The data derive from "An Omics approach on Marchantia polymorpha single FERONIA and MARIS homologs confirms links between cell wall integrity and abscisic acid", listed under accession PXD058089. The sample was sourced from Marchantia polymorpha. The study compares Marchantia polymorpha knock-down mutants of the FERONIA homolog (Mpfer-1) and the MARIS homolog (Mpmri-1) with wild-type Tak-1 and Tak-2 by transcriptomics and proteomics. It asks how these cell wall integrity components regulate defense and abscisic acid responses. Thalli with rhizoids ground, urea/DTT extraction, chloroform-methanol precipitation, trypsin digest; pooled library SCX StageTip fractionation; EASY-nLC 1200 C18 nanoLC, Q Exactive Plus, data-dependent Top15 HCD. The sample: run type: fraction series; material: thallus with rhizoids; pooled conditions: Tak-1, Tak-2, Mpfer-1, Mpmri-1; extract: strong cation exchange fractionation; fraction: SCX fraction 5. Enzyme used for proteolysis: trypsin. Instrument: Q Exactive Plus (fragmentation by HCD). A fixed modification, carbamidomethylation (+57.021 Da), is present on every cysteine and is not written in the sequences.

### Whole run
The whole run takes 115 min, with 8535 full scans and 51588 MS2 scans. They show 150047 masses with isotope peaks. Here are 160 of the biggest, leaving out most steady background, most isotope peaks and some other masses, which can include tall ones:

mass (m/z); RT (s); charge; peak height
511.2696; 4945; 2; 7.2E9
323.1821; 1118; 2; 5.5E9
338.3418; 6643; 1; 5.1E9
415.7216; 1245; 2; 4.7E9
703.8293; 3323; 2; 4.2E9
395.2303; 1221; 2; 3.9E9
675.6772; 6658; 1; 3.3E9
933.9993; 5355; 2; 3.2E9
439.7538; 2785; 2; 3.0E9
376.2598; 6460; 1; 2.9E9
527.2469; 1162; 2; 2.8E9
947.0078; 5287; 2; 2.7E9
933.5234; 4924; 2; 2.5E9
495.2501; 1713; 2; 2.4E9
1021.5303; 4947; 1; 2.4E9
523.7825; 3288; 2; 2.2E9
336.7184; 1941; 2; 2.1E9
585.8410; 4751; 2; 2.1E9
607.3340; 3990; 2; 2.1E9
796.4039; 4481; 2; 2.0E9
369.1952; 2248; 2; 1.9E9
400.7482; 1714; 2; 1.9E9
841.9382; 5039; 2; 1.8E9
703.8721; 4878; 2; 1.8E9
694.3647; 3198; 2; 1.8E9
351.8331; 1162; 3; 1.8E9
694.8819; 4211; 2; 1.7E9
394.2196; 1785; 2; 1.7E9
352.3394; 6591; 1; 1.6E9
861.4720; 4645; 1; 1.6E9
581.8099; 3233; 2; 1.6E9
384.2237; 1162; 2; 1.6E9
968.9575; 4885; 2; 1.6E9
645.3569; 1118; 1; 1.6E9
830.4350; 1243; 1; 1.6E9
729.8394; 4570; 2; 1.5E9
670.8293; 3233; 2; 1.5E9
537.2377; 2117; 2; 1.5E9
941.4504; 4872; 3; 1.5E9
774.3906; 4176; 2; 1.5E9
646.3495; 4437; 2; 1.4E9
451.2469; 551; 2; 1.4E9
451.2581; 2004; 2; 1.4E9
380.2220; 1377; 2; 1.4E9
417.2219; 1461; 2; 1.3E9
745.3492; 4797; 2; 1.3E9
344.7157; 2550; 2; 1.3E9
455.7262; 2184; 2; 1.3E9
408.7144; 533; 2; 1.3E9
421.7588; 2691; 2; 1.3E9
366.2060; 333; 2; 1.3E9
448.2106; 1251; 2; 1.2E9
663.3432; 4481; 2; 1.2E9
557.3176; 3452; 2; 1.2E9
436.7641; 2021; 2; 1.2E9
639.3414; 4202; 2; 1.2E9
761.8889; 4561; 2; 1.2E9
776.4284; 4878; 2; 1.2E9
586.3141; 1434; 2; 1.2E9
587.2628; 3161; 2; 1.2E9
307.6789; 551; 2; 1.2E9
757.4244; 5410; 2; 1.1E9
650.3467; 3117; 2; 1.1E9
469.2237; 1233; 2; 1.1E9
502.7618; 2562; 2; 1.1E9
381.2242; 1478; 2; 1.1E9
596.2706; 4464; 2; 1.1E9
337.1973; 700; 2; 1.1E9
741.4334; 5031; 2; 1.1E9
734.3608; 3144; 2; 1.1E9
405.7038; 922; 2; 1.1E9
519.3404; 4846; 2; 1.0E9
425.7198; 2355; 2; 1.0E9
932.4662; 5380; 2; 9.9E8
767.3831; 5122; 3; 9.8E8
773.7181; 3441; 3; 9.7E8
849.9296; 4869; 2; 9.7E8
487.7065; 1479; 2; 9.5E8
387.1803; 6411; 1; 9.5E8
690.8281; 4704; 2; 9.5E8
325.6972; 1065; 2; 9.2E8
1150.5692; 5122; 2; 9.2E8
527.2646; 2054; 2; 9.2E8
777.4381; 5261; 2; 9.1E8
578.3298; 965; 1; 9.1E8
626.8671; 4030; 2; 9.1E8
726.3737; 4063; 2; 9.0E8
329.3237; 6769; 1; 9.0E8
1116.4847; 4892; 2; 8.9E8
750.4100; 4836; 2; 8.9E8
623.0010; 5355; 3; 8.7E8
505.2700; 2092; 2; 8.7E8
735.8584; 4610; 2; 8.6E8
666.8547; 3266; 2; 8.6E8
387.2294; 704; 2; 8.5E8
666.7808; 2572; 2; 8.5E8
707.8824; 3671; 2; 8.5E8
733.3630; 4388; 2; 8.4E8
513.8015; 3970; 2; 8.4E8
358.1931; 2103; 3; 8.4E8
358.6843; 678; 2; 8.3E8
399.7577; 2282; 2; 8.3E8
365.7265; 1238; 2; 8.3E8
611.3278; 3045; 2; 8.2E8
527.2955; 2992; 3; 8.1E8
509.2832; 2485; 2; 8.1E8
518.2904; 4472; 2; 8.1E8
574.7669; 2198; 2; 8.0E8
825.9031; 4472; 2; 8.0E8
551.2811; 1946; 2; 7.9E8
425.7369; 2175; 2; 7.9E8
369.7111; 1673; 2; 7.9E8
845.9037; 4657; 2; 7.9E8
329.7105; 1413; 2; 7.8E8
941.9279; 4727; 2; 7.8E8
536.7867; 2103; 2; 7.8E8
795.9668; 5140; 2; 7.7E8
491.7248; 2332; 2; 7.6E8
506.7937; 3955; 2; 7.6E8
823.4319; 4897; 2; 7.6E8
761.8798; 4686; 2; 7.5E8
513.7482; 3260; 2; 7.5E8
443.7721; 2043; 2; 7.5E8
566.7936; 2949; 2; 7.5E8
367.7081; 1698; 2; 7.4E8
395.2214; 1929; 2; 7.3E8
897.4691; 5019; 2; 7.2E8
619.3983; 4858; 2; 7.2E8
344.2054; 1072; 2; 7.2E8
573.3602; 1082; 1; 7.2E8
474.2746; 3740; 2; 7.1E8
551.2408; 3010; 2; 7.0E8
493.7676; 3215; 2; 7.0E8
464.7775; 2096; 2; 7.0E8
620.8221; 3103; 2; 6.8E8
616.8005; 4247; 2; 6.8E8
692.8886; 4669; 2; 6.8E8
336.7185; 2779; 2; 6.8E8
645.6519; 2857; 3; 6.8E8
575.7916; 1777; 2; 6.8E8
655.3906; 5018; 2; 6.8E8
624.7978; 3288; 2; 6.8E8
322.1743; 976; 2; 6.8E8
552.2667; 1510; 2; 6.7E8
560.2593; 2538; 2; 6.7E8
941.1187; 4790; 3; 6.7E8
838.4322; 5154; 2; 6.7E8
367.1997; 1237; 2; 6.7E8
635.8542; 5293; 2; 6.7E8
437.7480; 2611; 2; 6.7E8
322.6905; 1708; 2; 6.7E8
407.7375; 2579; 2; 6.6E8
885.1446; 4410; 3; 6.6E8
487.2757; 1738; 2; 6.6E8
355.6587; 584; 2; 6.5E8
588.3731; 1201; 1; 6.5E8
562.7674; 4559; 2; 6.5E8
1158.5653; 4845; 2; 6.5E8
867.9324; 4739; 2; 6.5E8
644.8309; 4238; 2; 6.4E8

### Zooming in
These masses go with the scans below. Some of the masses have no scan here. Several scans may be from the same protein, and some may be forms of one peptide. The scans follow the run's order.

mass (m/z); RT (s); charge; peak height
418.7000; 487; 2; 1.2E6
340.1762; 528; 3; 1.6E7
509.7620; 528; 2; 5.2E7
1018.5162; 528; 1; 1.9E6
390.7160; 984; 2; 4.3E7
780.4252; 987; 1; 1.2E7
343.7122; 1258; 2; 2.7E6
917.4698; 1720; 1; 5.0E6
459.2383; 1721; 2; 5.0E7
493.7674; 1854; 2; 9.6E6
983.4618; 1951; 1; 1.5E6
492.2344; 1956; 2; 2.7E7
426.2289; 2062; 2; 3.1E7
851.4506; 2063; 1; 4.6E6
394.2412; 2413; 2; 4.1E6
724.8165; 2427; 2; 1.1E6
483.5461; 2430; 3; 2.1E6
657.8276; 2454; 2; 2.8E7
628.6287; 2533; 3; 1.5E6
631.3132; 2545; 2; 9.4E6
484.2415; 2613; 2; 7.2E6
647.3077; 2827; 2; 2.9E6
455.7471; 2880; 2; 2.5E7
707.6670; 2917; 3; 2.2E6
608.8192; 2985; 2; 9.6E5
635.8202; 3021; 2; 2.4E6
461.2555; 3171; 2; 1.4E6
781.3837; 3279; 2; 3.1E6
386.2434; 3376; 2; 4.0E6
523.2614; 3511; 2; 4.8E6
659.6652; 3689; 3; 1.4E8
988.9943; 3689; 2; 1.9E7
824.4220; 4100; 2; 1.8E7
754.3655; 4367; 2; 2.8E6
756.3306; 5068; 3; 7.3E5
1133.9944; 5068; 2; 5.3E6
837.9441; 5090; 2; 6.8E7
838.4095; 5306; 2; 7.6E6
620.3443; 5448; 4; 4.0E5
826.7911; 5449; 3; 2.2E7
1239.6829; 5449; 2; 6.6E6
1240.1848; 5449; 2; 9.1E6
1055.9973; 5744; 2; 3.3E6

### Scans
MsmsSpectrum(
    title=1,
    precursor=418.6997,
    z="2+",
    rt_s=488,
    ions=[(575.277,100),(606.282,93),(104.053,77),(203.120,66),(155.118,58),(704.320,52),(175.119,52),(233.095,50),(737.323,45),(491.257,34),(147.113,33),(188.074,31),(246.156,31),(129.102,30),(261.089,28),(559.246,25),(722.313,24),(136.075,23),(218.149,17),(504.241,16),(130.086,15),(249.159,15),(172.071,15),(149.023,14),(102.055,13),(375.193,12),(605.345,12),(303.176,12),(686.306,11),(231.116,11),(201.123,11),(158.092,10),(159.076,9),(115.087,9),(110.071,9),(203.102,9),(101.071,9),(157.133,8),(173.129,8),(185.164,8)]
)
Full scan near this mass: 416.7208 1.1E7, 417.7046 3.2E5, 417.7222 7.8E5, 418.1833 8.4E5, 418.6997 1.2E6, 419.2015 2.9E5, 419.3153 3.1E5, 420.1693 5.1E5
Peak identities:
- y5, 606.282
- immonium M, 104.053
- a2, 203.120
- y1, 175.119
- y6, 737.323
- y4, 491.257
- y2, 303.176
- b2, 231.116
- y1-17, 158.092
- immonium Q, 101.071
Call: VMDTSQR
Confidence: 0.99
Lower-ranked matches: none
From: sphinganine-1-phosphate aldolase (AXG93_1847s1160, A0A176VI99)

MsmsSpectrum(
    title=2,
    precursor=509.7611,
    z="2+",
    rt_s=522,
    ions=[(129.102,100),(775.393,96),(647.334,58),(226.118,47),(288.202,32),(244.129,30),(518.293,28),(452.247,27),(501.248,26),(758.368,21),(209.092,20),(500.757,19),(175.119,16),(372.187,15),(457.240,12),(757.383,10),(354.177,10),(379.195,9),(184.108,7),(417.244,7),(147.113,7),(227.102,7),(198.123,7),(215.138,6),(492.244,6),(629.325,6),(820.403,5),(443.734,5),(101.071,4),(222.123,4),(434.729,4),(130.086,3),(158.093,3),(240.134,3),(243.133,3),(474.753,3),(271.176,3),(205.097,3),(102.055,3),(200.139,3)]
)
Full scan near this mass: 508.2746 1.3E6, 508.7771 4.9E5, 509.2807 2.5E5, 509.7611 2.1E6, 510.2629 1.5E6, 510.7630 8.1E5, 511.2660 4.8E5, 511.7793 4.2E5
Peak identities:
- y6, 775.393
- y5, 647.334
- b2-18, 226.118
- y2, 288.202
- b2, 244.129
- y4, 518.293
- y7(2+), 452.247
- p-17(2+), 501.248
- y6-17, 758.368
- p-18(2+), 500.757
- y1, 175.119
- b3, 372.187
- y6-18, 757.383
- b3-18, 354.177
- y6-18(2+), 379.195
- y3, 417.244
- b2-17, 227.102
- internal EL-28, 215.138
- y5-18, 629.325
- y7-17(2+), 443.734
- immonium Q, 101.071
- y1-17, 158.093
- internal EL, 243.133
- y2-17, 271.176
- immonium E, 102.055
Call: DKQETELR
Confidence: 0.99
Lower-ranked matches: none
From: Chorismate synthase (AXG93_1154s1170, A0A176WSY8)

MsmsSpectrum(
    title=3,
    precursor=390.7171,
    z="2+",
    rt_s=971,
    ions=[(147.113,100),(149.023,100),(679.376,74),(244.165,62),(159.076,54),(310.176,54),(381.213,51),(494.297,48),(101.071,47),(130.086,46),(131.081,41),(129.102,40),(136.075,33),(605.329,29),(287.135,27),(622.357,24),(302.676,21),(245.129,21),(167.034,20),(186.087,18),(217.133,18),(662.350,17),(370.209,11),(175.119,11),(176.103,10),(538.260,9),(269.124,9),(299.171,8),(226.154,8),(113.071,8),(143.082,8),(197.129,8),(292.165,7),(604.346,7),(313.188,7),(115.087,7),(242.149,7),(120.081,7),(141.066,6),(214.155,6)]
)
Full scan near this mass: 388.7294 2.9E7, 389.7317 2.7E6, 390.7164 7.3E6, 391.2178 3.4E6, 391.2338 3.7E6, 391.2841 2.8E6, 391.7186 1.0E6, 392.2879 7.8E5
Peak identities:
- y1, 147.113
- y6, 679.376
- b2, 159.076
- y2, 310.176
- y3, 381.213
- y4, 494.297
- immonium Q, 101.071
- y1-17, 130.086
- a2, 131.081
- y1-18, 129.102
- immonium Y, 136.075
- y5-17, 605.329
- b3, 287.135
- y5, 622.357
- internal GQ, 186.087
- y6-17, 662.350
- internal GQIA, 370.209
- b3-18, 269.124
- internal GQI, 299.171
- y2-18, 292.165
- internal QIA, 313.188
- internal QI, 242.149
- b2-18, 141.066
- internal QI-28, 214.155
Call: TGQIAYK
Confidence: 0.99
Lower-ranked matches: none
From: NAD(P)-binding domain-containing protein (AXG93_3437s1150, A0A176W1I1)

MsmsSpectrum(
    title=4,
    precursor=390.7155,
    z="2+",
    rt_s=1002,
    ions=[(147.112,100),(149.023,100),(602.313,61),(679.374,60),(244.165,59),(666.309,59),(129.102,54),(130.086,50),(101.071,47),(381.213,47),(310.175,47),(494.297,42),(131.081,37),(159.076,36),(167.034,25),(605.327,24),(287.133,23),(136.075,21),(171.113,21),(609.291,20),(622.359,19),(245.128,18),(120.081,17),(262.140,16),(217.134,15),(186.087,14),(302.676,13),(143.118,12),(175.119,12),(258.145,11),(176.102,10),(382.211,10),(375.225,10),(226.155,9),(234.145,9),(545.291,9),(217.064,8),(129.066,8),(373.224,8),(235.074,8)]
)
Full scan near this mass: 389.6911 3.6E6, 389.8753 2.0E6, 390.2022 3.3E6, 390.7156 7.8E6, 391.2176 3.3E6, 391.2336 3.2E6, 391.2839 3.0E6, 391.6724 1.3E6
The same precursor as scan 3. Shared peaks include scan 3's b2, b3, y1, y2, y3, y4, y5 and y6.
Peak identities:
- y1, 147.112
- y6, 679.374
- y1-18, 129.102
- y1-17, 130.086
- immonium Q, 101.071
- y3, 381.213
- y2, 310.175
- y4, 494.297
- a2, 131.081
- b2, 159.076
- y5-17, 605.327
- b3, 287.133
- immonium Y, 136.075
- y5, 622.359
- internal GQ, 186.087
Call: TGQIAYK
Confidence: 0.99
Lower-ranked matches: none
From: NAD(P)-binding domain-containing protein (AXG93_3437s1150, A0A176W1I1)

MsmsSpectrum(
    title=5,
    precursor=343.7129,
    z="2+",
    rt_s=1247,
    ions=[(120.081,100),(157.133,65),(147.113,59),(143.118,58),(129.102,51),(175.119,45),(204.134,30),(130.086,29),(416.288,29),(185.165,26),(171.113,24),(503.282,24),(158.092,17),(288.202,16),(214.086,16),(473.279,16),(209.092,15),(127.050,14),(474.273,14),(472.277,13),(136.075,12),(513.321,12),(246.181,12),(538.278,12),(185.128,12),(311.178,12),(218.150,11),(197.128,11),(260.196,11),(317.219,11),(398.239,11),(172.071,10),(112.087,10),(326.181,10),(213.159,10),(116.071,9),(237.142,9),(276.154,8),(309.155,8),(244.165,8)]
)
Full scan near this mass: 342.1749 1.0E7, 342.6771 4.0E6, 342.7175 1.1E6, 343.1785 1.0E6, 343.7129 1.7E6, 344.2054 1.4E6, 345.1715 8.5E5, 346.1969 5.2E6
Peak identities:
- y1, 147.113
- y1-18, 129.102
- y1-17, 130.086
- y4, 416.288
- y2, 246.181
- b2, 172.071
Call: NGVGLVK
Confidence: 0.75
Lower-ranked matches: none
From: ATP-dependent 6-phosphofructokinase (PFK, A0A176W1R0), if the peptide is right

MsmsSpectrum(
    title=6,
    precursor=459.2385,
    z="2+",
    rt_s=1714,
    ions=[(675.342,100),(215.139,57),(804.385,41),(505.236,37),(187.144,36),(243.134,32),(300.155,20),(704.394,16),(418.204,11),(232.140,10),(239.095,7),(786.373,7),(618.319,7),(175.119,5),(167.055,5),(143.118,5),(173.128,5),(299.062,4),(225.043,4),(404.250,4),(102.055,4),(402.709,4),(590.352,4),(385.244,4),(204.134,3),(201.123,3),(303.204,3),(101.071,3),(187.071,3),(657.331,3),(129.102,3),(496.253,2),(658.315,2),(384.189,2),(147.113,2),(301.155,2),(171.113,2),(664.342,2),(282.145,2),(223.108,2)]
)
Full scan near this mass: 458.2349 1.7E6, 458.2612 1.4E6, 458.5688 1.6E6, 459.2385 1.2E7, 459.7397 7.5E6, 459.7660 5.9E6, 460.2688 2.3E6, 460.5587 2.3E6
Peak identities:
- y7, 675.342
- a2, 215.139
- y8, 804.385
- y5, 505.236
- b2, 243.134
- b3, 300.155
- y4, 418.204
- y2, 232.140
- y8-18, 786.373
- y6, 618.319
- y1, 175.119
- internal GL-28, 143.118
- internal LS-28, 173.128
- immonium E, 102.055
- internal LS, 201.123
- internal EG, 187.071
- y7-18, 657.331
- y7-17, 658.315
- internal GL, 171.113
- b3-18, 282.145
Call: IEGLSGEGR
Confidence: 0.99
Lower-ranked matches: none
From: Acyl-[acyl-carrier-protein] desaturase (AXG93_4548s1100, A0A176W9S2)
Likely interfering peptide: TLNSVTVGK (2+, m/z 459.77): y1 147.113, y2 204.134, y3 303.204, y4 404.250, y6 590.352, y7 704.394

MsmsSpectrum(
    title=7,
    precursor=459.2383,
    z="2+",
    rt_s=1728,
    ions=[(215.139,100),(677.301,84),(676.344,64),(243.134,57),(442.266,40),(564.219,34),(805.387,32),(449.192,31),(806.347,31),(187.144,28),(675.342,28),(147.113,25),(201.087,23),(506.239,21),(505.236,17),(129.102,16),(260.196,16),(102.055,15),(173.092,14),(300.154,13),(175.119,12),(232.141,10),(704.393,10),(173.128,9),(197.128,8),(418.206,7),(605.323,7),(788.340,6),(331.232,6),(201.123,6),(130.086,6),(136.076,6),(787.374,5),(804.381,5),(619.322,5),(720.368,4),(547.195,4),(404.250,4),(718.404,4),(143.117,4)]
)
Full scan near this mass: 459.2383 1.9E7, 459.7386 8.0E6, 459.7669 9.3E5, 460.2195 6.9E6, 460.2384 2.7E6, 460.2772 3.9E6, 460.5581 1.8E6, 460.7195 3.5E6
The same precursor as scan 6 and at about the same time. Recurring here: that scan's b2, b3, y1, y2, y4, y5, y7 and y8.
Peak identities:
- a2, 215.139
- b2, 243.134
- y7, 675.342
- y5, 505.236
- immonium E, 102.055
- b3, 300.154
- y1, 175.119
- y2, 232.141
- y4, 418.206
- y8, 804.381
Call: IEGLSGEGR
Confidence: 0.99
Lower-ranked matches: none
From: Acyl-[acyl-carrier-protein] desaturase (AXG93_4548s1100, A0A176W9S2)
Likely interfering peptide: LEIDCNR (2+, m/z 460.22): y3 449.192, y4 564.219, y5 677.301, y6 806.347

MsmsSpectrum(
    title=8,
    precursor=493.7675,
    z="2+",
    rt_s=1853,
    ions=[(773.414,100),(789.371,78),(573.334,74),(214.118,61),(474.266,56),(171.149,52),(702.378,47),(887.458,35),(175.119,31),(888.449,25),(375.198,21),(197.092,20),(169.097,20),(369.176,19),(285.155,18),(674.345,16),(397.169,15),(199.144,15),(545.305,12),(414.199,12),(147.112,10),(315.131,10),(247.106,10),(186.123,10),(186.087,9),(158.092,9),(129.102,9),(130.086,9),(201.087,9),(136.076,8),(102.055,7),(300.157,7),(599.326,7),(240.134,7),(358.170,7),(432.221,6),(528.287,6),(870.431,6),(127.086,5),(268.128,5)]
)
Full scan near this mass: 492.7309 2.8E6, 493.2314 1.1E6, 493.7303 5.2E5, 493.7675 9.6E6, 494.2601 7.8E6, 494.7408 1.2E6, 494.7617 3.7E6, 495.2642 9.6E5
Peak identities:
- y7, 773.414
- y5, 573.334
- b2, 214.118
- y4, 474.266
- y6, 702.378
- y8, 887.458
- y1, 175.119
- y3, 375.198
- b2-17, 197.092
- b3, 285.155
- b4-17, 397.169
- b4, 414.199
- internal NAE, 315.131
- a2, 186.123
- internal NA, 186.087
- y1-17, 158.092
- internal AE, 201.087
- immonium E, 102.055
- internal AEV, 300.157
- y3-17, 358.170
- y8-17, 870.431
- b3-17, 268.128
Call: VNAEVVAER
Confidence: 0.99
Lower-ranked matches: none
From: GST N-terminal domain-containing protein (Mp_6g02770, A0AAF6BMW2)
Likely interfering peptide: VVDELQER (2+, m/z 494.26): b2 199.144, y3 432.221, y4 545.305, y5 674.345, y6 789.371

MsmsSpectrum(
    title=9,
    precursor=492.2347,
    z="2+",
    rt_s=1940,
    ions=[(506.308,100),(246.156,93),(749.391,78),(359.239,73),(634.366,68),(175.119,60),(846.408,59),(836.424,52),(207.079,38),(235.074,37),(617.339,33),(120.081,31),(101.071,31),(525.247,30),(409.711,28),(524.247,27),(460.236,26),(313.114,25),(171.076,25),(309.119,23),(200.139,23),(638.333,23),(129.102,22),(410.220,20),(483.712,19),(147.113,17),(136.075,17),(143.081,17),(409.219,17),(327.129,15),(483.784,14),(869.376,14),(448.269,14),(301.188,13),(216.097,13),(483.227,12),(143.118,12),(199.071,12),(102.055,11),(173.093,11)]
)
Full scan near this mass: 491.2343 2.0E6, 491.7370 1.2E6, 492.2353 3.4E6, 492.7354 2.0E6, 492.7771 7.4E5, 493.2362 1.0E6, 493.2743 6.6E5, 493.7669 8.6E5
Peak identities:
- y4, 506.308
- y2, 246.156
- y6, 749.391
- y3, 359.239
- y5, 634.366
- y1, 175.119
- y7, 836.424
- a2, 207.079
- b2, 235.074
- y5-17, 617.339
- immonium F, 120.081
- immonium Q, 101.071
- y7-18(2+), 409.711
- p-64(2+), 460.236
- b2-64, 171.076
- p-18(2+), 483.227
Call: M[+15.9949]SDQFIAR
Confidence: 0.99
Lower-ranked matches: none
From: NAD(P)-binding domain-containing protein (AXG93_3437s1150, A0A176W1I1)

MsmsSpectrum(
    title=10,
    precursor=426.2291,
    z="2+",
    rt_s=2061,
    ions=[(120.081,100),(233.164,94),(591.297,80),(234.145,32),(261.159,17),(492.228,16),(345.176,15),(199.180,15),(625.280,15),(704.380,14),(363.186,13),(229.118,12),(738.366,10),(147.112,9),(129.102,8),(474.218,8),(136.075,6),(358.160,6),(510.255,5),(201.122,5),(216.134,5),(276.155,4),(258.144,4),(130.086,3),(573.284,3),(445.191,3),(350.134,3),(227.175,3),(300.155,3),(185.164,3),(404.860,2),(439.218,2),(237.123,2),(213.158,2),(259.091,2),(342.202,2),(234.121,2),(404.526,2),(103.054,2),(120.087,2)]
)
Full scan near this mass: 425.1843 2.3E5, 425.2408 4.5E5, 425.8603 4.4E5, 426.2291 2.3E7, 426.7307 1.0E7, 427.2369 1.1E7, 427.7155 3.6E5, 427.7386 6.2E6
Peak identities:
- immonium F, 120.081
- a2, 233.164
- y5, 591.297
- y2, 234.145
- b2, 261.159
- y4, 492.228
- y3-18, 345.176
- y6, 704.380
- y3, 363.186
- internal VE, 229.118
- y1, 147.112
- y1-18, 129.102
- y4-18, 474.218
- internal VEE, 358.160
- internal VE-28, 201.122
- y2-18, 216.134
- y1-17, 130.086
- y5-18, 573.284
- internal VEES, 445.191
- internal IV-28, 185.164
- internal IV, 213.158
- internal EE, 259.091
- internal IVE, 342.202
Call: FIVEESK
Confidence: 0.98
Lower-ranked matches: none
From: Glycosyltransferase (AXG93_3042s1000, A0A176VSQ1)

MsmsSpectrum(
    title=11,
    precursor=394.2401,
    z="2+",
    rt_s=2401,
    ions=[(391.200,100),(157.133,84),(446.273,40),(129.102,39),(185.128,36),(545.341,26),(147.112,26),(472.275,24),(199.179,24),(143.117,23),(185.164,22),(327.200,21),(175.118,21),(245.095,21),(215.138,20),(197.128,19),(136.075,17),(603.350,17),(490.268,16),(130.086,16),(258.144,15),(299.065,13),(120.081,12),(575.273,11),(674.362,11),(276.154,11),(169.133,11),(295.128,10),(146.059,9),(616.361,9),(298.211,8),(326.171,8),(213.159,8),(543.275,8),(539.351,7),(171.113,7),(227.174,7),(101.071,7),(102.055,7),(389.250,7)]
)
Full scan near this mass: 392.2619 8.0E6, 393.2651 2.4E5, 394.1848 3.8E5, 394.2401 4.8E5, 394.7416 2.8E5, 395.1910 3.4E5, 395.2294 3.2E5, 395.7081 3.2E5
Peak identities:
- y3, 391.200
- a2, 157.133
- y1-18, 129.102
- b2, 185.128
- y1, 147.112
- y3-64, 327.200
- y5, 603.350
- y4, 490.268
- y1-17, 130.086
- b3, 298.211
- y5-64, 539.351
Call: ALLVPM[+15.9949]K
Confidence: 0.95
Lower-ranked matches: none
From: Glycosyltransferase (AXG93_3042s1000, A0A176VSQ1)

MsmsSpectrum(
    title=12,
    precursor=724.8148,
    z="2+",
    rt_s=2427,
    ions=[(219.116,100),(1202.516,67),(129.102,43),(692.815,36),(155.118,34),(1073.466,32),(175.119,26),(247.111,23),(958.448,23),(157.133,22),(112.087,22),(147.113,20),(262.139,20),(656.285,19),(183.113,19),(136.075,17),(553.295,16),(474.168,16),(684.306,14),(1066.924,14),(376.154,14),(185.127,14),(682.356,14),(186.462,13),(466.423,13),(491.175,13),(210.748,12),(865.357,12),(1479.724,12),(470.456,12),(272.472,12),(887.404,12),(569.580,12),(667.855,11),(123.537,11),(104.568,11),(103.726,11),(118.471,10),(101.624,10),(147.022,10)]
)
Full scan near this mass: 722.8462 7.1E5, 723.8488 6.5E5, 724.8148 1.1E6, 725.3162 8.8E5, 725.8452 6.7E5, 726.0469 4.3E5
Peak identities:
- a2, 219.116
- y9, 1202.516
- y1-18, 129.102
- p-64(2+), 692.815
- y8, 1073.466
- b2, 247.111
- y7, 958.448
- y1, 147.113
- y2, 262.139
- b2-64, 183.113
- immonium Y, 136.075
- y4, 553.295
- b3, 376.154
- b4, 491.175
Call: M[+15.9949]VEDFEEYKDK
Confidence: 0.99
Lower-ranked matches: none
From: Glycosyltransferase (AXG93_3042s1000, A0A176VSQ1)

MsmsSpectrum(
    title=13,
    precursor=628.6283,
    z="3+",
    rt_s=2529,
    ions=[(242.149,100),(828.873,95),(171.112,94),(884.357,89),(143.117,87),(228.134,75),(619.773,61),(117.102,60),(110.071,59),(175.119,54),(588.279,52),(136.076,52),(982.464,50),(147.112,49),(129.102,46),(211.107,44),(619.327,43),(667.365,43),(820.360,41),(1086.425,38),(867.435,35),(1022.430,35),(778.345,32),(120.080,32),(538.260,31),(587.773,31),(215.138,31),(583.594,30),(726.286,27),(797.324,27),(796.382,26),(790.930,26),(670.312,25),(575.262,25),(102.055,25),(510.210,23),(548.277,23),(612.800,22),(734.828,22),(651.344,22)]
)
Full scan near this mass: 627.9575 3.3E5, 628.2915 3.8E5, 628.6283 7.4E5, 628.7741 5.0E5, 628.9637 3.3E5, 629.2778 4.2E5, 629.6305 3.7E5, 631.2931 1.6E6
Peak identities:
- y14(2+), 828.873
- b2, 228.134
- immonium H, 110.071
- y1, 175.119
- y8, 982.464
- b2-17, 211.107
- y5, 667.365
- y14-17(2+), 820.360
- y7, 867.435
- y13(2+), 778.345
- y11(2+), 670.312
- immonium E, 102.055
- y9(2+), 548.277
- y10(2+), 612.800
- y12(2+), 734.828
Call: VQTSEDELDAEHQNLR
Confidence: 0.99
Lower-ranked matches: none
From: Smr domain-containing protein (Mp_1g15340, A0AAF6AQF5)
Likely interfering peptide: AVAMSATDGM[+15.9949]MR (2+, m/z 628.78): b2 171.112, b3 242.149, y4 510.210, y6 726.286, y7 797.324, y8 884.357, y10 1086.425

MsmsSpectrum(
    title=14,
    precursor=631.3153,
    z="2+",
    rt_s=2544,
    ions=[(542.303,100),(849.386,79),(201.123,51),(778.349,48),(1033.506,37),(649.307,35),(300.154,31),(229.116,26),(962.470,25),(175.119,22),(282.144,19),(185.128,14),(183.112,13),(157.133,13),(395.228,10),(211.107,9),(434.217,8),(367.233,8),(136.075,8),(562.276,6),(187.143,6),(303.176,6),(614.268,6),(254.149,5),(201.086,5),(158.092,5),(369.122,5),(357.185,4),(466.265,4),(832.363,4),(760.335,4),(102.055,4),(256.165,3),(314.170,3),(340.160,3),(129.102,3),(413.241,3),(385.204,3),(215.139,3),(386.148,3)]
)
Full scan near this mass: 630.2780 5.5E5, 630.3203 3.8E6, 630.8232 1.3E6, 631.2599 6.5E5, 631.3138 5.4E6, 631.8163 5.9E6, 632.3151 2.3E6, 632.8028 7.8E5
Peak identities:
- y7, 849.386
- a2, 201.123
- y6, 778.349
- y9, 1033.506
- y5, 649.307
- b3, 300.154
- b2, 229.116
- y8, 962.470
- y1, 175.119
- b3-18, 282.144
- internal AL, 185.128
- internal AL-28, 157.133
- b4-18, 395.228
- b2-18, 211.107
- y3, 434.217
- y4, 562.276
- y2, 303.176
- internal AE, 201.086
- y1-17, 158.092
- b5-18, 466.265
- y7-17, 832.363
- y6-18, 760.335
- a1, 102.055
- internal ALA, 256.165
- internal LAE, 314.170
- b4, 413.241
Call: EVALAESQMQR
Confidence: 0.99
Lower-ranked matches: none
From: Matrin-type domain-containing protein (AXG93_2779s1170, A0A176W3H3)

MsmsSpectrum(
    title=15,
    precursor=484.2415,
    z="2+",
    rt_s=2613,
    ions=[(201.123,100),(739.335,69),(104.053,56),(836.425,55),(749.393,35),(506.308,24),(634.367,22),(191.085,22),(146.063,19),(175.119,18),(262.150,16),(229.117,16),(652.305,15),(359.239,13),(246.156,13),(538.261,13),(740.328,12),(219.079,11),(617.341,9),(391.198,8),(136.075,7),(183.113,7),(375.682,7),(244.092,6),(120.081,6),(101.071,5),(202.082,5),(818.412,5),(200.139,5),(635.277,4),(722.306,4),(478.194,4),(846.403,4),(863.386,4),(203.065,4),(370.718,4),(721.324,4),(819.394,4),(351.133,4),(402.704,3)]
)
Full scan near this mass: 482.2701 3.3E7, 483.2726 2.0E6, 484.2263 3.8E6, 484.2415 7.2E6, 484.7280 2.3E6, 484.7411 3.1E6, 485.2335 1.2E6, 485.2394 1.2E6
Relative to scan 9, the neutral mass is about 15.99 Da lighter. Shared peaks include scan 9's y1, y2, y3, y4, y5, y6 and y7.
Peak identities:
- immonium M, 104.053
- y7, 836.425
- y6, 749.393
- y4, 506.308
- y5, 634.367
- a2, 191.085
- y1, 175.119
- y3, 359.239
- y2, 246.156
- b2, 219.079
- y5-17, 617.341
- internal DQ, 244.092
- immonium F, 120.081
- immonium Q, 101.071
- y7-18, 818.412
- internal SDQF, 478.194
- internal SD, 203.065
- y7-17, 819.394
Call: MSDQFIAR
Confidence: 0.90
Lower-ranked matches: none
From: NAD(P)-binding domain-containing protein (AXG93_3437s1150, A0A176W1I1)

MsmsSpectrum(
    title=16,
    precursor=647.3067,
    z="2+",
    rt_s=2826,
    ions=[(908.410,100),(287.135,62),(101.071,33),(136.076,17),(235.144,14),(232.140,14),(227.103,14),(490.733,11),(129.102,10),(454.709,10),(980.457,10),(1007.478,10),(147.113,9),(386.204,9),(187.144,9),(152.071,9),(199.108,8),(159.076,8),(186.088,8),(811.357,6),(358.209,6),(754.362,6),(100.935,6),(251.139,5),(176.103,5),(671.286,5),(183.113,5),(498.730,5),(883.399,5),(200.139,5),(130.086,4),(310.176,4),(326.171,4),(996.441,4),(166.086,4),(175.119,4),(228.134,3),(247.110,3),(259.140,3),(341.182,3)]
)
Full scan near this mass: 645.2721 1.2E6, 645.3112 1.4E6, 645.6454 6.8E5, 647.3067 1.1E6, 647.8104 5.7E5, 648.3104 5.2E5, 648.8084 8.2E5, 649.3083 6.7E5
Peak identities:
- y8, 908.410
- b3, 287.135
- immonium Q, 101.071
- y2, 232.140
- y8(2+), 454.709
- y9, 1007.478
- b4, 386.204
- b2, 159.076
- internal GQ, 186.088
- y7, 811.357
- a4, 358.209
- internal QV-28, 200.139
- y1, 175.119
- internal QV, 228.134
- a3, 259.140
Call: TGQVPSFETDGR
Confidence: 0.99
Lower-ranked matches: none
From: histone acetyltransferase (AXG93_1842s1080, A0A176WEQ1)

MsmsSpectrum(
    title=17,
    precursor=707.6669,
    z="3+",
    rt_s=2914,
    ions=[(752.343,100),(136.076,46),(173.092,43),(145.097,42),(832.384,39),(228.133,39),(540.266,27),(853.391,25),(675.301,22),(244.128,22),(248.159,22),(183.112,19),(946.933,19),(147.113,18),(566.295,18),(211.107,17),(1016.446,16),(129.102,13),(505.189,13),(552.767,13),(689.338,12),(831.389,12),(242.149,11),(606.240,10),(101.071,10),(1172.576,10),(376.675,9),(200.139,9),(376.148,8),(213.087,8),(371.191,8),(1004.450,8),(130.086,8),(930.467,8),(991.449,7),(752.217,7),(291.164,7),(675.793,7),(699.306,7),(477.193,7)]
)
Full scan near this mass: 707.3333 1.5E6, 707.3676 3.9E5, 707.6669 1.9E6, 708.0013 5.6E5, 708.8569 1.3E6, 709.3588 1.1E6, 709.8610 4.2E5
Peak identities: no assignments
Call: no confident match

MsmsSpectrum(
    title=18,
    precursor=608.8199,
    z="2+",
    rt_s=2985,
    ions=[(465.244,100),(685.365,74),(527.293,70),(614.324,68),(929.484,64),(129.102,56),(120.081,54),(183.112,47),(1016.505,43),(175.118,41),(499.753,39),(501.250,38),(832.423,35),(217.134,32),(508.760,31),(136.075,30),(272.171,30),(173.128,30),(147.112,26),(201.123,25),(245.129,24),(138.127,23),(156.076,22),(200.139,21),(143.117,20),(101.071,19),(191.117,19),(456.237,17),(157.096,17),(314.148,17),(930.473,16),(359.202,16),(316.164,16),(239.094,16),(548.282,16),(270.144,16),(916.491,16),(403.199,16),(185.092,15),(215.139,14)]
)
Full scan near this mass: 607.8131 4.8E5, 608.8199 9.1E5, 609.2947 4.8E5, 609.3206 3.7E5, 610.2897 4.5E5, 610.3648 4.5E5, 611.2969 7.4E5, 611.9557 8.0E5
Peak identities:
- y9(2+), 465.244
- y7, 685.365
- y5, 527.293
- y6, 614.324
- y9, 929.484
- immonium F, 120.081
- b2-18, 183.112
- y10, 1016.505
- y1, 175.118
- y10-18(2+), 499.753
- y8, 832.423
- internal PF-28, 217.134
- y10(2+), 508.760
- a2, 173.128
- b2, 201.123
- internal PF, 245.129
- y9-18(2+), 456.237
- internal SP-28, 157.096
- internal PFA, 316.164
- b3-18, 270.144
- internal SPFA, 403.199
- internal SP, 185.092
Call: VTSPFASPSPAR
Confidence: 0.99
Lower-ranked matches: none
From: BEACH domain-containing protein (AXG93_3932s1140, A0A176VHP2)

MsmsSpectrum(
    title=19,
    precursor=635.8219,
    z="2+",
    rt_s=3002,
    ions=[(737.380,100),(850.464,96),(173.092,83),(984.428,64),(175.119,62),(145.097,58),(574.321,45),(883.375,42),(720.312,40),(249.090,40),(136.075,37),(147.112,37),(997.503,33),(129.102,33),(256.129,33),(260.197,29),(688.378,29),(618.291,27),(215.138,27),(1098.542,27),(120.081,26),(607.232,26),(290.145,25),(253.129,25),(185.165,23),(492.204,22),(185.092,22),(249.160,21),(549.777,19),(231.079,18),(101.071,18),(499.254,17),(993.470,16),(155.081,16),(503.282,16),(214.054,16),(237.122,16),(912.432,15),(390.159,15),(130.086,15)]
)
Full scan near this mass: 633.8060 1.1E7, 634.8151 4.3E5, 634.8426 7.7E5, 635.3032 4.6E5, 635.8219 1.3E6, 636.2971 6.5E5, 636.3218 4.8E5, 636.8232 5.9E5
Peak identities:
- y6, 737.380
- y7, 850.464
- b2, 173.092
- a2, 145.097
- y5, 574.321
- internal TM[+15.9949], 249.090
- immonium Y, 136.075
- y1, 147.112
- y8, 997.503
- y1-18, 129.102
- b3-18, 256.129
- y2, 260.197
- y9, 1098.542
- y9(2+), 549.777
- internal TM[+15.9949]-18, 231.079
- y8(2+), 499.254
- b2-18, 155.081
- y4, 503.282
- y1-17, 130.086
Call: ATTM[+15.9949]LYANELK
Confidence: 0.99
Lower-ranked matches: none
From: DJ-1/PfpI domain-containing protein (AXG93_4085s1190, A0A176WHU2)
Likely interfering peptide: TAITYIDSDDR (2+, m/z 635.30): y1 175.119, y2 290.145, y4 492.204, y5 607.232, y6 720.312, y7 883.375, y8 984.428

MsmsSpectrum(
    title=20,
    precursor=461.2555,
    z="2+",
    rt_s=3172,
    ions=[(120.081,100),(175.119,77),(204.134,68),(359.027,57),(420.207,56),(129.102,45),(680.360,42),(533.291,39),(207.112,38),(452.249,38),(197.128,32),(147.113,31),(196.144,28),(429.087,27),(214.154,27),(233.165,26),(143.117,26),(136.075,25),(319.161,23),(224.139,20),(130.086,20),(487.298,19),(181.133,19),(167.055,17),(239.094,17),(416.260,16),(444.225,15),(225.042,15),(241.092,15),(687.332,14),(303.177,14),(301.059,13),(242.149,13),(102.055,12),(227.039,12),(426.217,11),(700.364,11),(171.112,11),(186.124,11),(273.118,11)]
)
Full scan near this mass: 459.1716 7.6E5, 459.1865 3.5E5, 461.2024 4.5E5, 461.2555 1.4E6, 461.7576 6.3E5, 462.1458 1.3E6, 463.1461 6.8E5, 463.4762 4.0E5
Peak identities:
- immonium F, 120.081
- y2, 204.134
- y4, 420.207
- y1-18, 129.102
- y6, 680.360
- y5, 533.291
- p-18(2+), 452.249
- y1, 147.113
- a2, 214.154
- y3, 319.161
- b2-18, 224.139
- y1-17, 130.086
- b2, 242.149
- b6-18, 700.364
- y2-18, 186.124
Call: QLFLTDGK
Confidence: 0.99
Lower-ranked matches: none
From: DUF676 domain-containing protein (Mp_6g08780, A0AAF6BQ06)

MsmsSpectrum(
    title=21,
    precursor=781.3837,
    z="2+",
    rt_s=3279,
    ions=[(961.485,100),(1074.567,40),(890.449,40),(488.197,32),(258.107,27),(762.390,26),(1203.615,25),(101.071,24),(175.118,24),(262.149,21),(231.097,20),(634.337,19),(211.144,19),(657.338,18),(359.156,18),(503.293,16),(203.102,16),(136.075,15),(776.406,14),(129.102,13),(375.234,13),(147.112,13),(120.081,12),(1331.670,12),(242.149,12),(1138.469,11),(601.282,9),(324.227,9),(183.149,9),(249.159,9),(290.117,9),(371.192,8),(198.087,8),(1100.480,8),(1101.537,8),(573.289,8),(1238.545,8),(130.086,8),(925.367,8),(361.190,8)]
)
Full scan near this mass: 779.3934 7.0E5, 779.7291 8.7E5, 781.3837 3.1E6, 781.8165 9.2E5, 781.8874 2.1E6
Peak identities:
- y8, 961.485
- y9, 1074.567
- y7, 890.449
- b4, 488.197
- internal EQ, 258.107
- y6, 762.390
- y10, 1203.615
- immonium Q, 101.071
- y1, 175.118
- y2, 262.149
- b2, 231.097
- y5, 634.337
- y11-18(2+), 657.338
- b3, 359.156
- y4, 503.293
- a2, 203.102
- y3, 375.234
- y11, 1331.670
- internal QI, 242.149
- b5, 601.282
- internal QEI, 371.192
- a5, 573.289
Call: TEQEIAQQMQISR
Confidence: 0.99
Lower-ranked matches: none
From: Matrin-type domain-containing protein (AXG93_2779s1170, A0A176W3H3)

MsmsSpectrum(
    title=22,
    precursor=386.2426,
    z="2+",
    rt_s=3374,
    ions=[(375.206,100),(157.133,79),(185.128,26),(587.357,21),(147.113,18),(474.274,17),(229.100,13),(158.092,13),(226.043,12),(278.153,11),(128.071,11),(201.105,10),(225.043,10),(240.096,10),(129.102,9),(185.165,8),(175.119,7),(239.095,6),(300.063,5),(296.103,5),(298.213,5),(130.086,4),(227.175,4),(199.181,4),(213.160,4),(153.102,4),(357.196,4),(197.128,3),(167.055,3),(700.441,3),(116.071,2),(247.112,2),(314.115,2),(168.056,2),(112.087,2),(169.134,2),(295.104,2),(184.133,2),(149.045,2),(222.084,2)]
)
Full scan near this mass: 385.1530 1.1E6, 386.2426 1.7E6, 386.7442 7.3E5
Relative to scan 11, this peptide measures about 16.00 Da lighter. Recurring here: scan 11's b2, b3 and y1. Shifted by that mass: scan 11's y3 to 375.206, y4 to 474.274, y5 to 587.357.
Peak identities:
- y3, 375.206
- a2, 157.133
- b2, 185.128
- y5, 587.357
- y1, 147.113
- y4, 474.274
- internal PM, 229.100
- y2, 278.153
- internal PM-28, 201.105
- y1-18, 129.102
- internal LV-28, 185.165
- b3, 298.213
- y1-17, 130.086
- internal LL, 227.175
- internal LL-28, 199.181
- internal LV, 213.160
- y3-18, 357.196
- internal VP, 197.128
- y6, 700.441
- internal VP-28, 169.134
Call: ALLVPMK
Confidence: 0.99
Lower-ranked matches: none
From: Glycosyltransferase (AXG93_3042s1000, A0A176VSQ1)

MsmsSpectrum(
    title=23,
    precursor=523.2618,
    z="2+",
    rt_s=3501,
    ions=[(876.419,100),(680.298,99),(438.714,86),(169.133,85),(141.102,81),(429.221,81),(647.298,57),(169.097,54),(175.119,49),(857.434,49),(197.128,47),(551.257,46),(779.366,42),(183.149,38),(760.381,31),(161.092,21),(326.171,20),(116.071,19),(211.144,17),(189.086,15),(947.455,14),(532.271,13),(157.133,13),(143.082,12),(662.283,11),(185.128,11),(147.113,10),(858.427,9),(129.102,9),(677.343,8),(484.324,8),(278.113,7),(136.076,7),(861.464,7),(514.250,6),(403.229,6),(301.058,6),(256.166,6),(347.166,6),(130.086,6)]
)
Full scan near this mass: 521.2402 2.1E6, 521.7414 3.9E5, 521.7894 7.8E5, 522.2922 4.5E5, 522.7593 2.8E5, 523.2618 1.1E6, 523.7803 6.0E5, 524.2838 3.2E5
Peak identities:
- y7(2+), 429.221
- y5, 647.298
- y1, 175.119
- y7, 857.434
- y6, 760.381
- a2, 161.092
- internal PLD, 326.171
- b2, 189.086
- y4, 532.271
- b5, 514.250
- y3, 403.229
Call: STPLDELDR
Confidence: 0.99
Lower-ranked matches: none
From: Matrin-type domain-containing protein (AXG93_2779s1170, A0A176W3H3)

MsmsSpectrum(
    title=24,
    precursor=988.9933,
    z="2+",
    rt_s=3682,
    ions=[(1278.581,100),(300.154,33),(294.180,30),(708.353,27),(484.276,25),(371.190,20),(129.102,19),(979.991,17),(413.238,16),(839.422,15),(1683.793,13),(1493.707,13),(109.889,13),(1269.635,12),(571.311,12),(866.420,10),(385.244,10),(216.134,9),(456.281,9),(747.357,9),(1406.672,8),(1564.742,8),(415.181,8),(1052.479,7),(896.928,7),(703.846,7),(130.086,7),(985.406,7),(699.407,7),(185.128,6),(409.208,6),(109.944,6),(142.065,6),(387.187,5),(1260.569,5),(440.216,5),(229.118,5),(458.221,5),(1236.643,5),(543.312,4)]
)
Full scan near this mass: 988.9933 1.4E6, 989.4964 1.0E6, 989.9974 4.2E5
Peak identities:
- y12, 1278.581
- b3, 300.154
- y2, 294.180
- y6, 708.353
- b5, 484.276
- y1-18, 129.102
- p-18(2+), 979.991
- b4, 413.238
- y16(2+), 839.422
- b17, 1683.793
- y14, 1493.707
- b13, 1269.635
- b6, 571.311
- y8, 866.420
- a4, 385.244
- internal SK, 216.134
- a5, 456.281
- y14(2+), 747.357
- y13, 1406.672
- y15, 1564.742
- internal PTTD, 415.181
- y10, 1052.479
- y17(2+), 896.928
- y13(2+), 703.846
- y1-17, 130.086
- b7, 699.407
- b2, 185.128
- y3, 409.208
- internal DLAS, 387.187
- y12-18, 1260.569
- internal LD, 229.118
- a6, 543.312
Call: ALDLASKPEGEGTPTTDFK
Confidence: 0.99
Lower-ranked matches: none
From: NAD(P)-binding domain-containing protein (AXG93_3437s1150, A0A176W1I1)

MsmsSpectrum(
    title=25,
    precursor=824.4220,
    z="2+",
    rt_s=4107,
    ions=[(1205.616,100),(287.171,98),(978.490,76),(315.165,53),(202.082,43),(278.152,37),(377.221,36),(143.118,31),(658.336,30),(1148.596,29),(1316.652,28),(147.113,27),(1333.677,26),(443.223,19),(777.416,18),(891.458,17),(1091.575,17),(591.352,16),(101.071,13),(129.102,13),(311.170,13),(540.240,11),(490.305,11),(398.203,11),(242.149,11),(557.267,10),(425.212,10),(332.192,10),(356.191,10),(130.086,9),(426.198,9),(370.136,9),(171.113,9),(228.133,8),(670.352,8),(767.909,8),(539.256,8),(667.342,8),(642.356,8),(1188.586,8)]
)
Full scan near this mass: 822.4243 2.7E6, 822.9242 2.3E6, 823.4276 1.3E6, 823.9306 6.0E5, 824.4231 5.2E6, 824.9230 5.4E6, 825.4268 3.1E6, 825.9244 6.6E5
Peak identities:
- y12, 1205.616
- a4, 287.171
- y9, 978.490
- b4, 315.165
- b3, 202.082
- y2, 278.152
- y3, 377.221
- internal GI-28, 143.118
- y13-18(2+), 658.336
- y11, 1148.596
- y13-17, 1316.652
- y1, 147.113
- y13, 1333.677
- b5, 443.223
- y7, 777.416
- y8, 891.458
- y10, 1091.575
- y5, 591.352
- immonium Q, 101.071
- y1-18, 129.102
- b7-17, 540.240
- y4, 490.305
- internal IQ, 242.149
- b7, 557.267
- b5-18, 425.212
- internal GGIQ, 356.191
- y1-17, 130.086
- b5-17, 426.198
- internal GI, 171.113
- internal GGI, 228.133
- b8, 670.352
- b7-18, 539.256
- y13(2+), 667.342
- a8, 642.356
- y12-17, 1188.586
Call: SGGIQGGISNGETIVMK
Confidence: 0.99
Lower-ranked matches: none
From: Chorismate synthase (AXG93_1154s1170, A0A176WSY8)

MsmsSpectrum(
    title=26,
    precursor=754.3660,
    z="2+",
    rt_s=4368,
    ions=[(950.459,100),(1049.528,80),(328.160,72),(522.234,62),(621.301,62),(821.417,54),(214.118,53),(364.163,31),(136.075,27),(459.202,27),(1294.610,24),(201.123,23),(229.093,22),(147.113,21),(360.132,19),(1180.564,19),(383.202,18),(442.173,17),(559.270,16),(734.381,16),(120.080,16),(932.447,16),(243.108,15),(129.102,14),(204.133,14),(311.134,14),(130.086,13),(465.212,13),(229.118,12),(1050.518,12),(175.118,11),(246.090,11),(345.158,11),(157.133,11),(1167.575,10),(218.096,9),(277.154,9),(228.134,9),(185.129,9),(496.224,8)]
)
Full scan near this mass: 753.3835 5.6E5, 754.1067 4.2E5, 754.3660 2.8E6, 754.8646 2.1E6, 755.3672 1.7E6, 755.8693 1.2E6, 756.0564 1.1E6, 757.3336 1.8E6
Peak identities:
- y9, 950.459
- y10, 1049.528
- b3, 328.160
- y5, 522.234
- y6, 621.301
- y8, 821.417
- b2, 214.118
- y3, 364.163
- b4, 459.202
- y12, 1294.610
- internal SI, 201.123
- internal NN, 229.093
- y1, 147.113
- internal NNM, 360.132
- y11, 1180.564
- b4-17, 442.173
- y7, 734.381
- y9-18, 932.447
- y1-18, 129.102
- y2, 204.133
- b3-17, 311.134
- y1-17, 130.086
- y4, 465.212
- internal VE, 229.118
- internal NM, 246.090
- internal NMV, 345.158
- internal NM-28, 218.096
Call: VNNMVESIVGTCGK
Confidence: 0.99
Lower-ranked matches: none
From: Matrin-type domain-containing protein (AXG93_2779s1170, A0A176W3H3)

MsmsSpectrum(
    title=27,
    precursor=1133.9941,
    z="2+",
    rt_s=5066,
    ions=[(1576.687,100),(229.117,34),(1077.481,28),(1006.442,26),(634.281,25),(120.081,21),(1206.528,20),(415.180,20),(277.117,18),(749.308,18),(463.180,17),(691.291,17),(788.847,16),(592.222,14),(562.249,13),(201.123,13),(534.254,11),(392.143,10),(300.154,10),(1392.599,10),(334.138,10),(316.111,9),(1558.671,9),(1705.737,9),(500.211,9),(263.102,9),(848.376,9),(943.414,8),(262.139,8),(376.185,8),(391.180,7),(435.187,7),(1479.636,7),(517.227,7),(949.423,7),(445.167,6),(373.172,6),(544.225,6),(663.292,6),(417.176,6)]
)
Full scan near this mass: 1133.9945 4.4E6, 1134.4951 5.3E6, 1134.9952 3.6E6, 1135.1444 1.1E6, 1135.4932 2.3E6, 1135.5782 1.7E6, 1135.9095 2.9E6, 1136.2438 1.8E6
Peak identities:
- y14, 1576.687
- b2, 229.117
- y10, 1077.481
- y9, 1006.442
- y5, 634.281
- immonium F, 120.081
- y11, 1206.528
- b4, 415.180
- internal FE, 277.117
- y6, 749.308
- internal EADF, 463.180
- b6, 691.291
- y14(2+), 788.847
- b5, 562.249
- a2, 201.123
- a5, 534.254
- internal DFE, 392.143
- b3, 300.154
- y12, 1392.599
- internal ADF, 334.138
- internal EAD, 316.111
- y14-18, 1558.671
- y15, 1705.737
- internal EPSW, 500.211
- internal DF, 263.102
- y7, 848.376
- y2, 262.139
- y3, 391.180
- y13, 1479.636
- y8, 949.423
- y3-18, 373.172
- a6, 663.292
Call: VEADFEPSWEAGTVDGWEDK
Confidence: 0.99
Lower-ranked matches: none
From: Matrin-type domain-containing protein (AXG93_2779s1170, A0A176W3H3)

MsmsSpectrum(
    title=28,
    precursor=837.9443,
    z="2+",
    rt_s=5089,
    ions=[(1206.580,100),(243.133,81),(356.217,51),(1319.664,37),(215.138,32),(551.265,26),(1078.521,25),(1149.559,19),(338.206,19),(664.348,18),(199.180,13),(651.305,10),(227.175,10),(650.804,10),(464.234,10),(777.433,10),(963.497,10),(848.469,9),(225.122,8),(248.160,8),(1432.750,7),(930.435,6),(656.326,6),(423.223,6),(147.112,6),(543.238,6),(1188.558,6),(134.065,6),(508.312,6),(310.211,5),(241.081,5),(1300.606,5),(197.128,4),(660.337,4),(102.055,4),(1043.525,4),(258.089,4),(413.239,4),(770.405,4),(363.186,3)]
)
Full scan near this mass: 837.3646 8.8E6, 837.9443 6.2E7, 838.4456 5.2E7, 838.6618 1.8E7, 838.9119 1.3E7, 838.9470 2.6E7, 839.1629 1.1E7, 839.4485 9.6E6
Peak identities:
- y12, 1206.580
- b2, 243.133
- b3, 356.217
- y13, 1319.664
- a2, 215.138
- y5, 551.265
- y10, 1078.521
- y11, 1149.559
- b3-18, 338.206
- y6, 664.348
- internal LL-28, 199.180
- internal LL, 227.175
- y4, 464.234
- y7, 777.433
- y9, 963.497
- y8, 848.469
- b2-18, 225.122
- y2, 248.160
- y14, 1432.750
- y1, 147.112
- b5-18, 508.312
- y13(2+), 660.337
- a1, 102.055
- internal DALL, 413.239
- y3, 363.186
Call: ELLLGADDALLSTDTK
Confidence: 0.99
Lower-ranked matches: none
From: NAD(P)-binding domain-containing protein (AXG93_3437s1150, A0A176W1I1)

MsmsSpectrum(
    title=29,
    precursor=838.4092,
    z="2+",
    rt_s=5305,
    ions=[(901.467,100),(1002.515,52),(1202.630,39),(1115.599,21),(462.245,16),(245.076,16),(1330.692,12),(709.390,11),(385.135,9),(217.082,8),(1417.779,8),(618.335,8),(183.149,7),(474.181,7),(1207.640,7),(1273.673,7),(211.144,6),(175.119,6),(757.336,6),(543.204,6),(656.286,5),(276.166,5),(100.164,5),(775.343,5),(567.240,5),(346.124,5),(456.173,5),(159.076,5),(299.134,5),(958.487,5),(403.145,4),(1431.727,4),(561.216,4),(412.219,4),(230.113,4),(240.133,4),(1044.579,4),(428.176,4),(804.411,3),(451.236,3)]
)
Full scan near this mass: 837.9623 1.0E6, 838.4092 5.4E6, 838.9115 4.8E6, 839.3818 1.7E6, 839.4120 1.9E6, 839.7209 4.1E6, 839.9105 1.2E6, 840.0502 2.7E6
Peak identities:
- y7, 901.467
- y8, 1002.515
- y10, 1202.630
- y9, 1115.599
- y3, 462.245
- b2, 245.076
- y12, 1330.692
- b4-18, 385.135
- a2, 217.082
- y5, 618.335
- b5, 474.181
- y11, 1273.673
- y1, 175.119
- b8-18, 757.336
- b6-18, 543.204
- b7-18, 656.286
- y2, 276.166
- b8, 775.343
- b3, 346.124
- b5-18, 456.173
- internal TG, 159.076
- b4, 403.145
- y13, 1431.727
- b6, 561.216
- internal TGA, 230.113
- y6, 804.411
- y7(2+), 451.236
Call: DETGASLTPWGVWTR
Confidence: 0.99
Lower-ranked matches: none
From: Acyl-[acyl-carrier-protein] desaturase (AXG93_4548s1100, A0A176W9S2)

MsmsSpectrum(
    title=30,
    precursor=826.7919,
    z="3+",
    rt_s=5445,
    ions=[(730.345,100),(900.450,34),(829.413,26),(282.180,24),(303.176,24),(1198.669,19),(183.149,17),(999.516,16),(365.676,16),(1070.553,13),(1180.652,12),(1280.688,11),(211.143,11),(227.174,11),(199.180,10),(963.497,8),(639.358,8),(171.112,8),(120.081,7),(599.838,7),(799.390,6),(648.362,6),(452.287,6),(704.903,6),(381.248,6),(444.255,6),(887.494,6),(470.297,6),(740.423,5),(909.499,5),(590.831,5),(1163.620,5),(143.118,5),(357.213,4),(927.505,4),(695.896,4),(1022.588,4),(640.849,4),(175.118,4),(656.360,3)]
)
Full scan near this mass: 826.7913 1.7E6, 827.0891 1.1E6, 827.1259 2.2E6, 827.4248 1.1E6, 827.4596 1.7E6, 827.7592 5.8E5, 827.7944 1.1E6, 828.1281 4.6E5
Peak identities:
- y6, 730.345
- y8, 900.450
- y7, 829.413
- internal PIA, 282.180
- y2, 303.176
- b13, 1198.669
- internal PI-28, 183.149
- y9, 999.516
- y6(2+), 365.676
- y10, 1070.553
- b13-18, 1180.652
- y12, 1280.688
- internal PI, 211.143
- b2, 227.174
- a2, 199.180
- internal VA, 171.112
- b5-18, 452.287
- internal PIAV, 381.248
- b5, 470.297
- b10-18, 909.499
- internal VA-28, 143.118
- internal LSGV, 357.213
- b10, 927.505
- b11-18, 1022.588
- y12(2+), 640.849
- y1, 175.118
- b7, 656.360
Call: ILSGVADGLTLGTPIAVAVPNTDQR
Confidence: 0.99
Lower-ranked matches: none
From: Chorismate synthase (AXG93_1154s1170, A0A176WSY8)

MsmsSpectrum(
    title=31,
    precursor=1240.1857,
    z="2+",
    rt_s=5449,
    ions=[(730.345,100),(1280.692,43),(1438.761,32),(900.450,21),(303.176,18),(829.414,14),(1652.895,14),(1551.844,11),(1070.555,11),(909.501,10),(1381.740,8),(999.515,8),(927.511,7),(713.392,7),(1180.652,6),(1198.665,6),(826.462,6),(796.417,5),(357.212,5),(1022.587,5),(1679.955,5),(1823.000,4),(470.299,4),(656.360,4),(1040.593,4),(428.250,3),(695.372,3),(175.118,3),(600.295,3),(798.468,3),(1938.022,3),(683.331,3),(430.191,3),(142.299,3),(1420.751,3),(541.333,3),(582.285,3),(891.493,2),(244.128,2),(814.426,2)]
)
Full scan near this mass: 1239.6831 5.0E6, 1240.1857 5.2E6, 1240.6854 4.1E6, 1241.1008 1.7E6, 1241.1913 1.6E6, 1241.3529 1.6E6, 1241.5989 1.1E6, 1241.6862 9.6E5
Peak identities:
- y6, 730.345
- y12, 1280.692
- y14, 1438.761
- y8, 900.450
- y2, 303.176
- y7, 829.414
- y16, 1652.895
- y15, 1551.844
- y10, 1070.555
- b10-18, 909.501
- y13, 1381.740
- y9, 999.515
- b10, 927.511
- b13-18, 1180.652
- b13, 1198.665
- b9, 826.462
- internal LSGV, 357.212
- b11-18, 1022.587
- y18, 1823.000
- b5, 470.299
- b7, 656.360
- b11, 1040.593
- b8-18, 695.372
- y1, 175.118
- a9, 798.468
- y19, 1938.022
- y14-18, 1420.751
- b6, 541.333
- internal SGV, 244.128
Call: ILSGVADGLTLGTPIAVAVPNTDQR isolated at M+1
Confidence: 0.99
Lower-ranked matches: none
From: Chorismate synthase (AXG93_1154s1170, A0A176WSY8)

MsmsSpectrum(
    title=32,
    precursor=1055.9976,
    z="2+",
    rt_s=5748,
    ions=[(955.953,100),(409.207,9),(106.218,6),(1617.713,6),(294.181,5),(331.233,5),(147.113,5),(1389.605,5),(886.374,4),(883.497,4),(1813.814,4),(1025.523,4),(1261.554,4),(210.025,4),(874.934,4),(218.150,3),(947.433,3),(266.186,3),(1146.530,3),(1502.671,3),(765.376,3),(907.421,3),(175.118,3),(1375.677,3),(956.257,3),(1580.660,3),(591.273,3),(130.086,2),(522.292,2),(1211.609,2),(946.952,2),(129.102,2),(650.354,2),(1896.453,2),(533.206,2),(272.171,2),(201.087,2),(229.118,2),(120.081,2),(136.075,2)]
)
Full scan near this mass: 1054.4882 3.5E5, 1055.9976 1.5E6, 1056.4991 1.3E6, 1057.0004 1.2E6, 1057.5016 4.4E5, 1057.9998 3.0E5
Peak identities: no assignments
Call: unknown

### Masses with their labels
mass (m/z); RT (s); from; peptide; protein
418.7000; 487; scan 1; VMDTSQR; sphinganine-1-phosphate aldolase (A0A176VI99)
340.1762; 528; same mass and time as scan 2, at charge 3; DKQETELR; Chorismate synthase (A0A176WSY8)
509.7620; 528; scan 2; DKQETELR; Chorismate synthase (A0A176WSY8)
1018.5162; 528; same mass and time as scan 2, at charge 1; DKQETELR; Chorismate synthase (A0A176WSY8)
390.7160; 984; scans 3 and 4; TGQIAYK; NAD(P)-binding domain-containing protein (A0A176W1I1)
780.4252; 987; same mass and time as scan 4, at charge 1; TGQIAYK; NAD(P)-binding domain-containing protein (A0A176W1I1)
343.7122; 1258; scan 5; NGVGLVK (uncertain); PFK, if the peptide is right
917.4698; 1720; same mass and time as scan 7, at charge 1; IEGLSGEGR; Acyl-[acyl-carrier-protein] desaturase (A0A176W9S2)
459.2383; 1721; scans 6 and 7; IEGLSGEGR; Acyl-[acyl-carrier-protein] desaturase (A0A176W9S2)
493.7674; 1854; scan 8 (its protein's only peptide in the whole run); VNAEVVAER; GST N-terminal domain-containing protein (A0AAF6BMW2) (rests on one peptide)
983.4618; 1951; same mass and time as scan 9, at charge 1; M[+15.9949]SDQFIAR; NAD(P)-binding domain-containing protein (A0A176W1I1)
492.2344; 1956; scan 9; M[+15.9949]SDQFIAR; NAD(P)-binding domain-containing protein (A0A176W1I1)
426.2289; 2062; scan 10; FIVEESK; Glycosyltransferase (A0A176VSQ1)
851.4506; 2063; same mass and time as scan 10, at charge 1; FIVEESK; Glycosyltransferase (A0A176VSQ1)
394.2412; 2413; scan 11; ALLVPM[+15.9949]K; Glycosyltransferase (A0A176VSQ1)
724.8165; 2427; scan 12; M[+15.9949]VEDFEEYKDK; Glycosyltransferase (A0A176VSQ1)
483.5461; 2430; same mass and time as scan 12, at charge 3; M[+15.9949]VEDFEEYKDK; Glycosyltransferase (A0A176VSQ1)
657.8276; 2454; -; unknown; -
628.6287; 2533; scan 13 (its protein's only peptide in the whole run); VQTSEDELDAEHQNLR; Smr domain-containing protein (A0AAF6AQF5) (rests on one peptide)
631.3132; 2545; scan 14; EVALAESQMQR; Matrin-type domain-containing protein (A0A176W3H3)
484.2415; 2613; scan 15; MSDQFIAR; NAD(P)-binding domain-containing protein (A0A176W1I1)
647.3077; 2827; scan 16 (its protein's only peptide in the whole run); TGQVPSFETDGR; histone acetyltransferase (A0A176WEQ1) (rests on one peptide)
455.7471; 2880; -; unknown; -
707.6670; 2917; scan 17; unknown; -
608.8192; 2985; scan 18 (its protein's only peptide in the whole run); VTSPFASPSPAR; BEACH domain-containing protein (A0A176VHP2) (rests on one peptide)
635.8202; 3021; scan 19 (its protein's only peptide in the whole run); ATTM[+15.9949]LYANELK; DJ-1/PfpI domain-containing protein (A0A176WHU2) (rests on one peptide)
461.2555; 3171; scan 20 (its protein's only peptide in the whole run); QLFLTDGK; DUF676 domain-containing protein (A0AAF6BQ06) (rests on one peptide)
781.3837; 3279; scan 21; TEQEIAQQMQISR; Matrin-type domain-containing protein (A0A176W3H3)
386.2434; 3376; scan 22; ALLVPMK; Glycosyltransferase (A0A176VSQ1)
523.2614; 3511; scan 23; STPLDELDR; Matrin-type domain-containing protein (A0A176W3H3)
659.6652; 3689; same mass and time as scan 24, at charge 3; ALDLASKPEGEGTPTTDFK; NAD(P)-binding domain-containing protein (A0A176W1I1)
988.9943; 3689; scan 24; ALDLASKPEGEGTPTTDFK; NAD(P)-binding domain-containing protein (A0A176W1I1)
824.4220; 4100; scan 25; SGGIQGGISNGETIVMK; Chorismate synthase (A0A176WSY8)
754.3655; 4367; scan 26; VNNMVESIVGTCGK; Matrin-type domain-containing protein (A0A176W3H3)
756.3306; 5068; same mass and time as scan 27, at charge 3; VEADFEPSWEAGTVDGWEDK; Matrin-type domain-containing protein (A0A176W3H3)
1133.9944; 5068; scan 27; VEADFEPSWEAGTVDGWEDK; Matrin-type domain-containing protein (A0A176W3H3)
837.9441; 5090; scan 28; ELLLGADDALLSTDTK; NAD(P)-binding domain-containing protein (A0A176W1I1)
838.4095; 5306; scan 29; DETGASLTPWGVWTR; Acyl-[acyl-carrier-protein] desaturase (A0A176W9S2)
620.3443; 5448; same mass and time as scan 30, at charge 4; ILSGVADGLTLGTPIAVAVPNTDQR; Chorismate synthase (A0A176WSY8)
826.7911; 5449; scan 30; ILSGVADGLTLGTPIAVAVPNTDQR; Chorismate synthase (A0A176WSY8)
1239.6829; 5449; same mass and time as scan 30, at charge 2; ILSGVADGLTLGTPIAVAVPNTDQR; Chorismate synthase (A0A176WSY8)
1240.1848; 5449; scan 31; ILSGVADGLTLGTPIAVAVPNTDQR isolated at M+1; Chorismate synthase (A0A176WSY8)
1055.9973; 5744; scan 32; unknown; -

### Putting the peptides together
- Scans 2, 25, 30 and 31: 3 peptides of Chorismate synthase (AXG93_1154s1170, A0A176WSY8). These scans cover residues 128-152, 346-362 and 381-388 of its 455 residues.
- Scans 3, 4, 9, 15, 24 and 28: 4 peptides of NAD(P)-binding domain-containing protein (AXG93_3437s1150, A0A176W1I1). These scans cover residues 113-119, 124-131, 283-298 and 322-340 of its 350 residues.
- Scans 6, 7 and 29: 2 peptides of Acyl-[acyl-carrier-protein] desaturase (AXG93_4548s1100, A0A176W9S2). These scans cover residues 198-212 and 388-396 of its 502 residues.
- Scans 10, 11, 12 and 22: 3 peptides of Glycosyltransferase (AXG93_3042s1000, A0A176VSQ1). These scans cover residues 10-16, 86-96 and 407-413 of its 491 residues.
- Scans 14, 21, 23, 26 and 27: 5 peptides of Matrin-type domain-containing protein (AXG93_2779s1170, A0A176W3H3). These scans cover residues 44-57, 213-232, 293-301 and 315-338 of its 511 residues.